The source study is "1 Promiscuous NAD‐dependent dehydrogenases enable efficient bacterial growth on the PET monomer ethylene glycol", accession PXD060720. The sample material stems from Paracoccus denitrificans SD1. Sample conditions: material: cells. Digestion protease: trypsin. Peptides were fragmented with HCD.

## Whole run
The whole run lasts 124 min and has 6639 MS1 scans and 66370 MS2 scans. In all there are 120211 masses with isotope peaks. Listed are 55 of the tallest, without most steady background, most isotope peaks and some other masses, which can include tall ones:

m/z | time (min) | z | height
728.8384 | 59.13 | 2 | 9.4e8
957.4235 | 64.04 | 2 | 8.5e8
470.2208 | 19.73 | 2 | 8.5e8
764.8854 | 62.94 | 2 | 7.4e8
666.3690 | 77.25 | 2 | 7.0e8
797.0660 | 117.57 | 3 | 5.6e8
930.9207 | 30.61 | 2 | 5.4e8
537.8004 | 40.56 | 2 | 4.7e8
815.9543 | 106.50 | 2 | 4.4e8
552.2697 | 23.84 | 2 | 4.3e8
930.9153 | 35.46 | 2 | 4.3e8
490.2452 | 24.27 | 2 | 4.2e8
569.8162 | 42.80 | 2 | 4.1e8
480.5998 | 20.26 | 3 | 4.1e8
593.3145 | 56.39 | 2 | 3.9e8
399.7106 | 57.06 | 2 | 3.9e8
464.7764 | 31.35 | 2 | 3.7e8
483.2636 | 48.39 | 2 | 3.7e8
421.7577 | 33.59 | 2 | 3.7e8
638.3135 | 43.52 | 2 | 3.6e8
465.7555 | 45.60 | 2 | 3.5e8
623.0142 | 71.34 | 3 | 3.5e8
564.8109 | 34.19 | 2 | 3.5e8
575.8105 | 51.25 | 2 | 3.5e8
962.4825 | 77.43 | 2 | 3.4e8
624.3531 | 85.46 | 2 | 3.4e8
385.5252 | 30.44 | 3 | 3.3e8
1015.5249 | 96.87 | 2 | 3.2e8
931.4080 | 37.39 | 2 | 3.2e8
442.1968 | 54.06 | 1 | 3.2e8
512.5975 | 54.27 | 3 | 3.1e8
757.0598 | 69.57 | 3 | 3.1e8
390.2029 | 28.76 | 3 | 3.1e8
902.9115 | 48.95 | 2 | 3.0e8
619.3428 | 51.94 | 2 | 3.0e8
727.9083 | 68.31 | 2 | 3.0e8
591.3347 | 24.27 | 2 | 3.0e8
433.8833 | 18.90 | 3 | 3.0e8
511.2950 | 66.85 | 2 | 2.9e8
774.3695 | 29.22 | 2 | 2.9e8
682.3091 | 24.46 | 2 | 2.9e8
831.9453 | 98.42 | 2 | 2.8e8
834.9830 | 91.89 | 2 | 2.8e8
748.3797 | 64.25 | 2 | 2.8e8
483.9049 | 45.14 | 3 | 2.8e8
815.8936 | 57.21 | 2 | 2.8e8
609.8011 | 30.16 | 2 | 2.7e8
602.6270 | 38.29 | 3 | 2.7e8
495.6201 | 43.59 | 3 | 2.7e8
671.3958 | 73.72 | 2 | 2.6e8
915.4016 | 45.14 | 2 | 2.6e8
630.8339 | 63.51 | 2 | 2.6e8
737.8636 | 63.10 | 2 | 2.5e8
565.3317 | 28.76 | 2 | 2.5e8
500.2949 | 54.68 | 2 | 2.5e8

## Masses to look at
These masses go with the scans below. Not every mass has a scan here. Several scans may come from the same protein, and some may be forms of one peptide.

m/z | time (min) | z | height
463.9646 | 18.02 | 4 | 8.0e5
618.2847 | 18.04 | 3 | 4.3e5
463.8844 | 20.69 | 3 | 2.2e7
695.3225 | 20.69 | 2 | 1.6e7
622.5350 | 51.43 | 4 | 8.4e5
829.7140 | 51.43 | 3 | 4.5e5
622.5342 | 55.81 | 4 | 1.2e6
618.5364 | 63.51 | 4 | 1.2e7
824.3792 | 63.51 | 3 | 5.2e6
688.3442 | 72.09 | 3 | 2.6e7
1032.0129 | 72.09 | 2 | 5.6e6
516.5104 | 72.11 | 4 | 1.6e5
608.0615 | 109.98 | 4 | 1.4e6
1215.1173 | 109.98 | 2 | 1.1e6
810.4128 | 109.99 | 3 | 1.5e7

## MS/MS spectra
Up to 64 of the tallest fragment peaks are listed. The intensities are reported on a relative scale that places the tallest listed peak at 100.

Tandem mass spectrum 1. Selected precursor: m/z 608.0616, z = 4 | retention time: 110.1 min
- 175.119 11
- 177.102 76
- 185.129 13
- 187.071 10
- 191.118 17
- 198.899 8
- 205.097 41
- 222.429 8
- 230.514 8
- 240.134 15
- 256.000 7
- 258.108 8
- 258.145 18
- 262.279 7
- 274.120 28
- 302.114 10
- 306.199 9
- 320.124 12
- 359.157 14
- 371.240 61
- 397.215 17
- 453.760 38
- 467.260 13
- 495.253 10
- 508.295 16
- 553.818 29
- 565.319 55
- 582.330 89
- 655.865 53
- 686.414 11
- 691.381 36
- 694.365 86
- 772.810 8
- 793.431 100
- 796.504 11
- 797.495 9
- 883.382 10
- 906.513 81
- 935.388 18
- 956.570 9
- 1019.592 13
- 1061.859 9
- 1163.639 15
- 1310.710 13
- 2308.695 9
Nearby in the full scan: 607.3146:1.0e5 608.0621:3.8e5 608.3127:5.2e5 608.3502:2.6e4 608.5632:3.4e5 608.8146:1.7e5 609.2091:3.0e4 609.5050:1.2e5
Fragment annotation: y1+ +R (175.119) | y3+ +PV (371.240) | y4+ +H (508.295) | y5+ +G (565.319) | y6+ +E (694.365) | y7+ +V (793.431) | y7++ (397.215) | y8+ +L (906.513) | y8++ (453.760) | y9+ +L (1019.592) | y10++ +S (553.818) | y11+ +G (1163.639) | y11++ (582.330) | y12+ +F (1310.710) | y12++ (655.865) | y13++ +A (691.381) | b2+ +GF (205.097) | b3+ +D (320.124) | b9+ (935.388) | b3-H2O+ (302.114) | a2+ (177.102) | int(AL) (185.129) | int(GE) (187.071) | int(GSL-H2O) (240.134) | int(GEA) (258.108) | int(GSL) (258.145) | int(ATGE) (359.157)
Suggested sequence: GFDWATGEALAFGSLLVEGHPVR
Assignment confidence: 99%
Alternatives: none

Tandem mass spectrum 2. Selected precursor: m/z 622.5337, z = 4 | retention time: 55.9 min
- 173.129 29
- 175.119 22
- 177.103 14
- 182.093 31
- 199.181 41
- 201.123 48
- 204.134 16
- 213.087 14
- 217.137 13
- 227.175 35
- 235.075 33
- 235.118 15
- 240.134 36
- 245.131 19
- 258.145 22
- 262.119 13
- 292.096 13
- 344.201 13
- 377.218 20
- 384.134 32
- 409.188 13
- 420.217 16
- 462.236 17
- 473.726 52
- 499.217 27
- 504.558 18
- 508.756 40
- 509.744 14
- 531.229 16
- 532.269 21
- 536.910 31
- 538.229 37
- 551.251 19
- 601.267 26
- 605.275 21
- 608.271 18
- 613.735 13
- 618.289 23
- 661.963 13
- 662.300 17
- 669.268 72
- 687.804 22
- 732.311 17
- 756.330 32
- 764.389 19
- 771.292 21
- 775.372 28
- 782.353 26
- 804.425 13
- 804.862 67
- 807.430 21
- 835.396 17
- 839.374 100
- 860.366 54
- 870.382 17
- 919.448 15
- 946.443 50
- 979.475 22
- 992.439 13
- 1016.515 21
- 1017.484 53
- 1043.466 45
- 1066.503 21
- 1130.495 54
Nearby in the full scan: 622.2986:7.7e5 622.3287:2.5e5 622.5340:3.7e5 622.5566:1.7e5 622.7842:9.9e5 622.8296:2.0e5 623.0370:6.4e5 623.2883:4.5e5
Fragment annotation: y1+ +R (175.119) | y4+ +SSA (420.217) | y13++ (687.804) | y14++ +H (756.330) | y14+++ (504.558) | y15++ +P (804.862) | y15+++ (536.910) | y16++ +M (870.382) | y17+++ +L (618.289) | y18++ +M (992.439) | y18+++ (661.963) | b2+ +M[Oxidation]S (235.075) | b3+ +G (292.096) | y18+++ isotope (662.300)
Suggested sequence: M[Oxidation]SGLVMLMPHGYEGQGPEHSSAR
Assignment confidence: 80%
Alternatives: MSGLVM[Oxidation]LMPHGYEGQGPEHSSAR, probability 5%
The fragments leave the site open.

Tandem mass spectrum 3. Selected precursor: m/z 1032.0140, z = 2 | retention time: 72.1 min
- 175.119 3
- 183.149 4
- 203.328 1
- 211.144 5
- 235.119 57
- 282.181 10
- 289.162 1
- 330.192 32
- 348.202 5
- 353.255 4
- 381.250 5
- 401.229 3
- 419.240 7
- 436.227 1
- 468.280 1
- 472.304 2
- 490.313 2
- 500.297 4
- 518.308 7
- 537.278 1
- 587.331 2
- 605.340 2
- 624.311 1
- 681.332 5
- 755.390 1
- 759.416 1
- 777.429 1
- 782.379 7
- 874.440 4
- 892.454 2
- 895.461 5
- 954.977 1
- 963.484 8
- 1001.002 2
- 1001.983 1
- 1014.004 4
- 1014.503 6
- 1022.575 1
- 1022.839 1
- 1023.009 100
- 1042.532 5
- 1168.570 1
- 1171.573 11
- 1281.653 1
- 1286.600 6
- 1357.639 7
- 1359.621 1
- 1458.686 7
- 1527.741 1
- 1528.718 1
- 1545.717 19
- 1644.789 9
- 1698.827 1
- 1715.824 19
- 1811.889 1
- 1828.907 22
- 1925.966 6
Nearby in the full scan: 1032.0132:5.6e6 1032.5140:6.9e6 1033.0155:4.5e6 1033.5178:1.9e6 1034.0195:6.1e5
Fragment annotation: y1+ +R (175.119) | y2+ +N (289.162) | y3+ +F (436.227) | y4+ +T (537.278) | y5+ +S (624.311) | y6+ +G (681.332) | y7+ +T (782.379) | y8+ +L (895.461) | y9+ +F (1042.532) | y10+ +E (1171.573) | y11+ +D (1286.600) | y12+ +A (1357.639) | y13+ +T (1458.686) | y14+ +S (1545.717) | y15+ +V (1644.789) | y16+ +A (1715.824) | y17+ +L (1828.907) | y18+ +P (1925.966) | y18++ (963.484) | b2+ +HP (235.119) | b3+ +L (348.202) | b4+ +A (419.240) | b5+ +V (518.308) | b6+ +S (605.340) | b8+ +TA (777.429) | b9+ +D (892.454) | b11+ +EF (1168.570) | b12+ +L (1281.653) | y17-NH3+ (1811.889) | y18-NH3++ (954.977) | b3-H2O+ (330.192) | b4-H2O+ (401.229) | b5-H2O+ (500.297) | b6-H2O+ (587.331) | b8-H2O+ (759.416) | b9-H2O+ (874.440) | a5+ (490.313) | parent-H2O++ (1023.009) | int(PL-CO) (183.149) | int(PL) (211.144) | int(PLA) (282.181) | int(PLAV) (381.250) | int(PLAVS) (468.280)
Suggested sequence: HPLAVSTADEFLTGSTFNR
Assignment confidence: 99%
Alternatives: none

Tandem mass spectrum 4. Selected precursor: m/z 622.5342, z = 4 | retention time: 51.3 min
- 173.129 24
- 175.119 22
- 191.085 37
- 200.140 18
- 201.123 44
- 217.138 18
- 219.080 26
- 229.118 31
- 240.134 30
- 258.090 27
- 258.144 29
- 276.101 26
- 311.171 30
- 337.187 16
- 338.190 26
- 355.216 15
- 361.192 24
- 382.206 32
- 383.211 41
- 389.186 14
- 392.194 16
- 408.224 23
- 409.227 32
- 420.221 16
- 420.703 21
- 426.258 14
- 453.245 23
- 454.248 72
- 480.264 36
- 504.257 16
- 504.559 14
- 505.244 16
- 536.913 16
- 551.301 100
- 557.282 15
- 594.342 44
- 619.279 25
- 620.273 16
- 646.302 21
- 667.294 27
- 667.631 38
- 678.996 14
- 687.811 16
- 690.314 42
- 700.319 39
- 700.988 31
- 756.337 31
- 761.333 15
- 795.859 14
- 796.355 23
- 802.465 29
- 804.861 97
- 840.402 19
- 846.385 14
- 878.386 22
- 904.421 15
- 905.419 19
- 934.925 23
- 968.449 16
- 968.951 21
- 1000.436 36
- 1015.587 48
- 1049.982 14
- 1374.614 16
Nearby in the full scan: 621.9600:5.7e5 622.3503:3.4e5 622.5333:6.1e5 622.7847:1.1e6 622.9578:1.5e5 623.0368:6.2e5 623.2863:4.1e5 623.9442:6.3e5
Fragment annotation: y1+ +R (175.119) | y4+ +SSA (420.221) | y5+ +H (557.282) | y7++ +PE (392.194) | y8+ +G (840.402) | y8++ (420.703) | y9+ +Q (968.449) | y13+ (1374.614) | y13++ (687.811) | y14++ +H (756.337) | y14+++ (504.559) | y15++ +P (804.861) | y15+++ (536.913) | y16++ +M[Oxidation] (878.386) | y17++ +L (934.925) | y18++ +M (1000.436) | y18+++ (667.294) | y19++ +V (1049.982) | y19+++ (700.319) | b2+ +MS (219.080) | b3+ +G (276.101) | b4+ +L (389.186) | y15-H2O++ (795.859) | y15-NH3++ (796.355) | y16-CH4SO++ (846.385) | b3-H2O+ (258.090) | a2+ (191.085) | a4+ (361.192) | int(SGL-H2O) (240.134) | int(SGL) (258.144) | y18+++ isotope (667.631)
Suggested sequence: MSGLVMLM[Oxidation]PHGYEGQGPEHSSAR
Assignment confidence: 98%
Alternatives: none

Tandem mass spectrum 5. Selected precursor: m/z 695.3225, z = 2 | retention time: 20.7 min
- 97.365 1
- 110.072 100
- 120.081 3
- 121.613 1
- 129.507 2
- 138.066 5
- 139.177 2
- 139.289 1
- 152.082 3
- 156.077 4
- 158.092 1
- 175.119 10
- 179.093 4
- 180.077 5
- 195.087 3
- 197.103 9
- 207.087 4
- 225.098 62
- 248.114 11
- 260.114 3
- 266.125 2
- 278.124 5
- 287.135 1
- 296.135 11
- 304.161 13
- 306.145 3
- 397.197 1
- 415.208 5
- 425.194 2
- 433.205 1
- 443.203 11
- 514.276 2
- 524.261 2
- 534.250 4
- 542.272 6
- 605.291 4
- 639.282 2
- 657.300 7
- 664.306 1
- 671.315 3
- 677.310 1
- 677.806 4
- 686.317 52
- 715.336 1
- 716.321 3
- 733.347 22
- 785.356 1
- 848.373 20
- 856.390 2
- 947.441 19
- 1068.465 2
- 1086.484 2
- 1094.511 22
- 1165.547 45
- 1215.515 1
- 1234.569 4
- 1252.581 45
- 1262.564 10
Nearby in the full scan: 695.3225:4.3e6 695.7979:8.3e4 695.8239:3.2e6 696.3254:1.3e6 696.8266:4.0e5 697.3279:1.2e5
Fragment annotation: y1+ +R (175.119) | y2+ +E (304.161) | y3+ +E (433.205) | y4+ +T (534.250) | y5+ +A (605.291) | y6+ +Q (733.347) | y7+ +D (848.373) | y8+ +V (947.441) | y9+ +F (1094.511) | y10+ +A (1165.547) | y11+ +S (1252.581) | b2+ +HS (225.098) | b3+ +A (296.135) | b4+ +F (443.203) | b5+ +V (542.272) | b6+ +D (657.300) | b7+ +Q (785.356) | b8+ +A (856.390) | b10+ +TE (1086.484) | b11+ +E (1215.515) | y1-NH3+ (158.092) | y2-NH3+ (287.135) | y6-H2O+ (715.336) | y6-NH3+ (716.321) | y11-H2O+ (1234.569) | b2-H2O+ (207.087) | b3-H2O+ (278.124) | b4-H2O+ (425.194) | b5-H2O+ (524.261) | b6-H2O+ (639.282) | b10-H2O+ (1068.465) | a2+ (197.103) | a4+ (415.208) | a5+ (514.276) | parent-H2O++ (686.317) | int(SAF) (306.145) | immonium H (110.072) | immonium F (120.081)
Suggested sequence: HSAFVDQATEER
Assignment confidence: 99%
Alternatives: none

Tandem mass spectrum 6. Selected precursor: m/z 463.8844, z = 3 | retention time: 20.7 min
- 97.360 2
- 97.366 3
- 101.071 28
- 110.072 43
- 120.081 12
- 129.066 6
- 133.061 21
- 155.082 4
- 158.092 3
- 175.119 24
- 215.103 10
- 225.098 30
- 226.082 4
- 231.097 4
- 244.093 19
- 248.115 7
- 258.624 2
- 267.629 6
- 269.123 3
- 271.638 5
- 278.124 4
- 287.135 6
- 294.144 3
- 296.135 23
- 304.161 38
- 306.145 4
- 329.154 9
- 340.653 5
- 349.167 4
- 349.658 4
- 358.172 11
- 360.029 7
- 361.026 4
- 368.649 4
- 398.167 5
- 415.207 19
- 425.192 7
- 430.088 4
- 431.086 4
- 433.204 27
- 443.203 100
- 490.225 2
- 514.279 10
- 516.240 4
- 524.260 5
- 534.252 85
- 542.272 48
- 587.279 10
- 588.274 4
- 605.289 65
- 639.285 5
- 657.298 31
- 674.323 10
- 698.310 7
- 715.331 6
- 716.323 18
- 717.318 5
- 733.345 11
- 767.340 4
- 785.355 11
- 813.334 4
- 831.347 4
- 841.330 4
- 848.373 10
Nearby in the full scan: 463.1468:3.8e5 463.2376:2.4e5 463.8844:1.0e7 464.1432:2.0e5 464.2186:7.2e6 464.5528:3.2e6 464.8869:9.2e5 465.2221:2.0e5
The same neutral mass as scan 5, in a different charge state and at about the same time. Shared peaks include that scan's b7+, y1+, y2+, y3+, y4+, y5+, y6+ and y7+.
Fragment annotation: y1+ +R (175.119) | y2+ +E (304.161) | y3+ +E (433.204) | y4+ +T (534.252) | y4++ (267.629) | y5+ +A (605.289) | y6+ +Q (733.345) | y7+ +D (848.373) | b2+ +HS (225.098) | b3+ +A (296.135) | b4+ +F (443.203) | b5+ +V (542.272) | b5++ (271.638) | b6+ +D (657.298) | b6++ (329.154) | b7+ +Q (785.355) | y1-NH3+ (158.092) | y2-NH3+ (287.135) | y4-H2O+ (516.240) | y4-H2O++ (258.624) | y5-H2O+ (587.279) | y5-H2O++ (294.144) | y6-H2O+ (715.331) | y6-NH3+ (716.323) | y6-H2O++ (358.172) | y7-NH3+ (831.347) | b3-H2O+ (278.124) | b4-H2O+ (425.192) | b5-H2O+ (524.260) | b6-H2O+ (639.285) | b7-H2O+ (767.340) | a4+ (415.207) | a5+ (514.279) | int(VD) (215.103) | int(TE) (231.097) | int(DQ) (244.093) | int(SAF) (306.145) | int(FVDQ) (490.225) | immonium Q (101.071) | immonium H (110.072) | immonium F (120.081)
Suggested sequence: HSAFVDQATEER
Assignment confidence: 99%
Alternatives: none

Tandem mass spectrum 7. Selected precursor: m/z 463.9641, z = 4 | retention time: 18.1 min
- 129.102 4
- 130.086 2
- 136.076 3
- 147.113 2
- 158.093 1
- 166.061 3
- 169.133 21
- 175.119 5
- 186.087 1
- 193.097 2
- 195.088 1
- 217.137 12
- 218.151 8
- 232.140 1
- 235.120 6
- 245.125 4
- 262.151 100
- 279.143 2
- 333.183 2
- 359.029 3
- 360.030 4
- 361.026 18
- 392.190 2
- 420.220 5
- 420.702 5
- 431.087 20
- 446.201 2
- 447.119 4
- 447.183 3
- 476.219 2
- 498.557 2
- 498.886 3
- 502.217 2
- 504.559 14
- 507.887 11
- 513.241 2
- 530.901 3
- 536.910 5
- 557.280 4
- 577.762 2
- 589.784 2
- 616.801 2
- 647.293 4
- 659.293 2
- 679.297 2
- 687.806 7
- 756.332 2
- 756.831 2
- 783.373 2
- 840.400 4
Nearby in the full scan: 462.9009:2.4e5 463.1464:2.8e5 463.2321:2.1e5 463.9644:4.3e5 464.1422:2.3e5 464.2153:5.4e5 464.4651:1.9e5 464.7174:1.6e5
Compared with scan 4, the neutral mass is about 634.28 Da lighter. Recurring here: that scan's y5+, y7++, y8+, y8++, y13++, y14++, y14+++ and y15+++.
Fragment annotation: y1+ +R (175.119) | y4+ +SSA (420.220) | y5+ +H (557.280) | y5++ (279.143) | y7+ +PE (783.373) | y7++ (392.190) | y8+ +G (840.400) | y8++ (420.702) | y10++ +GQ (513.241) | y11++ +E (577.762) | y12++ +Y (659.293) | y13++ +G (687.806) | y14++ +H (756.332) | y14+++ (504.559) | y15+++ +P (536.910) | y1-NH3+ (158.093) | y9-NH3++ (476.219) | y13-NH3++ (679.297) | a2+ (217.137) | immonium Y (136.076) | y14++ isotope (756.831)
Suggested sequence: LMPHGYEGQGPEHSSAR
Assignment confidence: 99%
Alternatives: none

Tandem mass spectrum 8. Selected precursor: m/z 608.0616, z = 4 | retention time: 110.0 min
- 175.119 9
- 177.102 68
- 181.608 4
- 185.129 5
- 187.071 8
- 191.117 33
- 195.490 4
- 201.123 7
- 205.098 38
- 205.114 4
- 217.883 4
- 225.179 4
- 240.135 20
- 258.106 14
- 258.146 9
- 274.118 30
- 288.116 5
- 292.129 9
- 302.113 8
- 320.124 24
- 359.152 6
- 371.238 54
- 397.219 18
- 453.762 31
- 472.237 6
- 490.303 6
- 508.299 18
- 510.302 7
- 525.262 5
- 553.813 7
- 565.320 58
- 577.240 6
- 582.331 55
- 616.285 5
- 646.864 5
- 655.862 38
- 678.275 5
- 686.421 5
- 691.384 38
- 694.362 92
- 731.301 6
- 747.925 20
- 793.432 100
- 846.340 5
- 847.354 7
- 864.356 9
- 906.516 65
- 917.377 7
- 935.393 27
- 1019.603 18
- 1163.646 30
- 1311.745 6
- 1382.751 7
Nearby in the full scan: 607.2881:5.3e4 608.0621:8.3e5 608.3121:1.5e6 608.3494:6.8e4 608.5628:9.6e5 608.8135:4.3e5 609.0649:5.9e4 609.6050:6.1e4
Same precursor as scan 1 and at about the same time. Shared peaks include scan 1's y8+, y8++, y9+, y10++, y11+, y11++, y12++ and y13++.
Fragment annotation: y1+ +R (175.119) | y3+ +PV (371.238) | y4+ +H (508.299) | y5+ +G (565.320) | y6+ +E (694.362) | y7+ +V (793.432) | y7++ (397.219) | y8+ +L (906.516) | y8++ (453.762) | y9+ +L (1019.603) | y9++ (510.302) | y10++ +S (553.813) | y11+ +G (1163.646) | y11++ (582.331) | y12++ +F (655.862) | y13++ +A (691.384) | y14++ +L (747.925) | b2+ +GF (205.098) | b3+ +D (320.124) | b5+ +WA (577.240) | b8+ +TGE (864.356) | b9+ +A (935.393) | y12-H2O++ (646.864) | b3-H2O+ (302.113) | b8-H2O+ (846.340) | b9-H2O+ (917.377) | a2+ (177.102) | a3+ (292.129) | int(AL) (185.129) | int(GE) (187.071) | int(SL) (201.123) | int(GSL-H2O) (240.135) | int(GEA) (258.106) | int(GSL) (258.146) | int(TGE) (288.116)
Suggested sequence: GFDWATGEALAFGSLLVEGHPVR
Assignment confidence: 99%
Alternatives: none

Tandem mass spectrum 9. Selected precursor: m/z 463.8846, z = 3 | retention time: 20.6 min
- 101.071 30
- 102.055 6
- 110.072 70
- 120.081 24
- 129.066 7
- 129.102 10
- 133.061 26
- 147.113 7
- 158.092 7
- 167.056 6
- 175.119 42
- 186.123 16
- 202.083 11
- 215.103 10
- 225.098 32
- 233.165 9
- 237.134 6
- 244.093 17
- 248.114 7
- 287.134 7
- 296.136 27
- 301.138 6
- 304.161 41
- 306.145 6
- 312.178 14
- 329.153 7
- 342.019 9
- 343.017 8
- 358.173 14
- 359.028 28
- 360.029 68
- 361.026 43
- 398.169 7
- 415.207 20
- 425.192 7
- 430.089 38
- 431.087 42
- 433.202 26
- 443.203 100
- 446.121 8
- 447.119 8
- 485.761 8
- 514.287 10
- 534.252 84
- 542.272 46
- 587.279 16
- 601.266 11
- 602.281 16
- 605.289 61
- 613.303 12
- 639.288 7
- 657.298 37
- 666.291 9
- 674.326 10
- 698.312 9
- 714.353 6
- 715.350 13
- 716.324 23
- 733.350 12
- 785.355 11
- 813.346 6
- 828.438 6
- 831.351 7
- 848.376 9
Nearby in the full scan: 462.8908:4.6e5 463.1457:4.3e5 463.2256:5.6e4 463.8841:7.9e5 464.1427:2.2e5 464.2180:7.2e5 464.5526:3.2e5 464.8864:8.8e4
The same precursor as scan 6 and at about the same time. Recurring here: that scan's b7+, y1+, y2+, y3+, y4+, y5+, y6+ and y7+.
Fragment annotation: y1+ +R (175.119) | y2+ +E (304.161) | y3+ +E (433.202) | y4+ +T (534.252) | y5+ +A (605.289) | y6+ +Q (733.350) | y7+ +D (848.376) | b2+ +HS (225.098) | b3+ +A (296.136) | b4+ +F (443.203) | b5+ +V (542.272) | b6+ +D (657.298) | b6++ (329.153) | b7+ +Q (785.355) | y1-NH3+ (158.092) | y2-NH3+ (287.134) | y5-H2O+ (587.279) | y6-NH3+ (716.324) | y6-H2O++ (358.173) | y7-NH3+ (831.351) | b4-H2O+ (425.192) | b6-H2O+ (639.288) | a4+ (415.207) | int(VD) (215.103) | int(DQ) (244.093) | int(SAF) (306.145) | immonium Q (101.071) | immonium E (102.055) | immonium H (110.072) | immonium F (120.081)
Suggested sequence: HSAFVDQATEER
Assignment confidence: 99%
Alternatives: none

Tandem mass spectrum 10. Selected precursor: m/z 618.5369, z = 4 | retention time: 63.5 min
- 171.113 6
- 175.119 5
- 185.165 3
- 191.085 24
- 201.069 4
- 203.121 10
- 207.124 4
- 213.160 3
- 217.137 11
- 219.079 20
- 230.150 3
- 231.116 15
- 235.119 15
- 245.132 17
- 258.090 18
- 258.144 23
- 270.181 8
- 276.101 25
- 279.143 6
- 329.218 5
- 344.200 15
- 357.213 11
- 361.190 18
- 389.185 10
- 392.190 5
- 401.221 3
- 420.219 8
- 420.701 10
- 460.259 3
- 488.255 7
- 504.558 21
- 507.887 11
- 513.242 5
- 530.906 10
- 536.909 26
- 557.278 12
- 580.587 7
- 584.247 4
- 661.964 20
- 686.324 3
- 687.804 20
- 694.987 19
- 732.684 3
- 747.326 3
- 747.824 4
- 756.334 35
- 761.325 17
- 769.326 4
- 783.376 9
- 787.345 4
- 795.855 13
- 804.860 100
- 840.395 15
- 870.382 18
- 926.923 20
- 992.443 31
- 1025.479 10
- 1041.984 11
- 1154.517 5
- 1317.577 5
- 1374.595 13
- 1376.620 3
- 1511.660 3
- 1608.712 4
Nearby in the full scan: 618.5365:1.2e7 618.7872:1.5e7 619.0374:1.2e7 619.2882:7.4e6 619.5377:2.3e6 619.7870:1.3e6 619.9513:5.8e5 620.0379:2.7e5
Relative to scan 4, this peptide measures about 15.99 Da lighter. Recurring here: that scan's y8+, y8++, y13+, y13++, y14++, y14+++, y15++ and y15+++. Shifted by that mass, divided by the ion's charge: that scan's y16++ to 870.382, y17++ to 926.923, y18++ to 992.443, y18+++ to 661.964, y19++ to 1041.984.
Fragment annotation: y1+ +R (175.119) | y4+ +SSA (420.219) | y5+ +H (557.278) | y5++ (279.143) | y6+ +E (686.324) | y7+ +P (783.376) | y7++ (392.190) | y8+ +G (840.395) | y8++ (420.701) | y10+ +GQ (1025.479) | y10++ (513.242) | y11+ +E (1154.517) | y12+ +Y (1317.577) | y13+ +G (1374.595) | y13++ (687.804) | y14+ +H (1511.660) | y14++ (756.334) | y14+++ (504.558) | y15+ +P (1608.712) | y15++ (804.860) | y15+++ (536.909) | y16++ +M (870.382) | y16+++ (580.587) | y17++ +L (926.923) | y18++ +M (992.443) | y18+++ (661.964) | y19++ +V (1041.984) | y19+++ (694.987) | y20+++ +L (732.684) | b2+ +MS (219.079) | b3+ +G (276.101) | b4+ +L (389.185) | b5+ +V (488.255) | y14-H2O++ (747.326) | y14-NH3++ (747.824) | y15-H2O++ (795.855) | b2-H2O+ (201.069) | b3-H2O+ (258.090) | a2+ (191.085) | a4+ (361.190) | a5+ (460.259) | int(GL) (171.113) | int(LV-CO) (185.165) | int(VM-CO) (203.121) | int(PH-CO) (207.124) | int(LV) (213.160) | int(ML-CO) (217.137) | int(VM) (231.116) | int(PH) (235.119) | int(ML) (245.132) | int(SGL) (258.144) | int(GLV) (270.181) | int(LVM) (344.200) | int(SGLV) (357.213) | int(GLVM) (401.221) | int(PHGYE) (584.247)
Suggested sequence: MSGLVMLMPHGYEGQGPEHSSAR
Assignment confidence: 99%
Alternatives: none

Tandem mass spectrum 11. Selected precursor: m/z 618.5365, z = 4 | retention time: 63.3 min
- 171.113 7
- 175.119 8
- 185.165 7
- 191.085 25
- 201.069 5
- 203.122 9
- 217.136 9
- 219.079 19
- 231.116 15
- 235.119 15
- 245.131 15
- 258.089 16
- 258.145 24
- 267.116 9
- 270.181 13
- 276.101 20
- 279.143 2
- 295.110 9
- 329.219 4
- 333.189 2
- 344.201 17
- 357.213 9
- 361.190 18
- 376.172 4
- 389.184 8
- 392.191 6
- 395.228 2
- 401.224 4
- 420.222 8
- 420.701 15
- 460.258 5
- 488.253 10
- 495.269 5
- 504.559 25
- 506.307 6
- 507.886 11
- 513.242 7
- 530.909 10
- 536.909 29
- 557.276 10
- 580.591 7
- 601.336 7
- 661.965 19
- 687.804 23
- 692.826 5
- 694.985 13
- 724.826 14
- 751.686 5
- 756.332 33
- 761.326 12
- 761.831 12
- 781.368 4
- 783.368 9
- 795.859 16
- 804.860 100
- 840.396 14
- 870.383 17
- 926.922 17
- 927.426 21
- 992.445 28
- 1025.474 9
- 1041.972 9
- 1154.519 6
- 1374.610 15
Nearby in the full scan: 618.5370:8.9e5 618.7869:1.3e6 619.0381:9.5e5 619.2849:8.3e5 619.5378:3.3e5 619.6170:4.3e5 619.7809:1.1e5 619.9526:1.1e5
Same precursor as scan 10 and at about the same time. Recurring here: scan 10's y15+++, y16++, y16+++, y17++, y18++, y18+++, y19++ and y19+++.
Fragment annotation: y1+ +R (175.119) | y3+ +SA (333.189) | y4+ +S (420.222) | y5+ +H (557.276) | y5++ (279.143) | y7+ +PE (783.368) | y7++ (392.191) | y8+ +G (840.396) | y8++ (420.701) | y10+ +GQ (1025.474) | y10++ (513.242) | y11+ +E (1154.519) | y13+ +GY (1374.610) | y13++ (687.804) | y14++ +H (756.332) | y14+++ (504.559) | y15++ +P (804.860) | y15+++ (536.909) | y16++ +M (870.383) | y16+++ (580.591) | y17++ +L (926.922) | y18++ +M (992.445) | y18+++ (661.965) | y19++ +V (1041.972) | y19+++ (694.985) | y21+++ +GL (751.686) | b2+ +MS (219.079) | b3+ +G (276.101) | b4+ +L (389.184) | b5+ +V (488.253) | y15-H2O++ (795.859) | b2-H2O+ (201.069) | b3-H2O+ (258.089) | a2+ (191.085) | a4+ (361.190) | a5+ (460.258) | int(GL) (171.113) | int(VM-CO) (203.122) | int(ML-CO) (217.136) | int(VM) (231.116) | int(PH) (235.119) | int(ML) (245.131) | int(SGL) (258.145) | int(GLV) (270.181) | int(LVM) (344.201) | int(SGLV) (357.213) | int(MLM) (376.172) | int(GLVM) (401.224) | y17++ isotope (927.426)
Suggested sequence: MSGLVMLMPHGYEGQGPEHSSAR
Assignment confidence: 99%
Alternatives: none

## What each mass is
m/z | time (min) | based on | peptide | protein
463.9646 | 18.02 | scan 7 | LMPHGYEGQGPEHSSAR | 2-oxoglutarate dehydrogenase E1 component (A1AZH3)
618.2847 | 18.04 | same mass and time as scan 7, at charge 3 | LMPHGYEGQGPEHSSAR | 2-oxoglutarate dehydrogenase E1 component (A1AZH3)
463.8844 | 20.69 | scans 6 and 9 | HSAFVDQATEER | 2-oxoglutarate dehydrogenase E1 component (A1AZH3)
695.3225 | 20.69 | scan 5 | HSAFVDQATEER | 2-oxoglutarate dehydrogenase E1 component (A1AZH3)
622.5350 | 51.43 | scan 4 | MSGLVMLM[Oxidation]PHGYEGQGPEHSSAR | 2-oxoglutarate dehydrogenase E1 component (A1AZH3)
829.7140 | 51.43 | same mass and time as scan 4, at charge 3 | MSGLVMLM[Oxidation]PHGYEGQGPEHSSAR | 2-oxoglutarate dehydrogenase E1 component (A1AZH3)
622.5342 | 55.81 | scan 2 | M[Oxidation]SGLVMLMPHGYEGQGPEHSSAR (site uncertain) | 2-oxoglutarate dehydrogenase E1 component (A1AZH3)
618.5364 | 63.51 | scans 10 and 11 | MSGLVMLMPHGYEGQGPEHSSAR | 2-oxoglutarate dehydrogenase E1 component (A1AZH3)
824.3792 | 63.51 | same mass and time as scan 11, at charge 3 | MSGLVMLMPHGYEGQGPEHSSAR | 2-oxoglutarate dehydrogenase E1 component (A1AZH3)
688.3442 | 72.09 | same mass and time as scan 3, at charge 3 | HPLAVSTADEFLTGSTFNR | 2-oxoglutarate dehydrogenase E1 component (A1AZH3)
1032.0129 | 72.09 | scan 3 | HPLAVSTADEFLTGSTFNR | 2-oxoglutarate dehydrogenase E1 component (A1AZH3)
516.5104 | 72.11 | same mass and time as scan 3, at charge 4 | HPLAVSTADEFLTGSTFNR | 2-oxoglutarate dehydrogenase E1 component (A1AZH3)
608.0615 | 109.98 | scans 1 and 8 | GFDWATGEALAFGSLLVEGHPVR | 2-oxoglutarate dehydrogenase E1 component (A1AZH3)
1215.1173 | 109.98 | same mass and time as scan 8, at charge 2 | GFDWATGEALAFGSLLVEGHPVR | 2-oxoglutarate dehydrogenase E1 component (A1AZH3)
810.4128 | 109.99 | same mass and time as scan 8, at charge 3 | GFDWATGEALAFGSLLVEGHPVR | 2-oxoglutarate dehydrogenase E1 component (A1AZH3)

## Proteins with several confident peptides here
- Scans 1, 2, 3, 4, 5, 6, 7, 8, 9, 10 and 11: 5 peptides of 2-oxoglutarate dehydrogenase E1 component (Pden_0555, A1AZH3). These scans cover residues 632-654, 669-680, 753-775 and 826-844 of its 988 residues.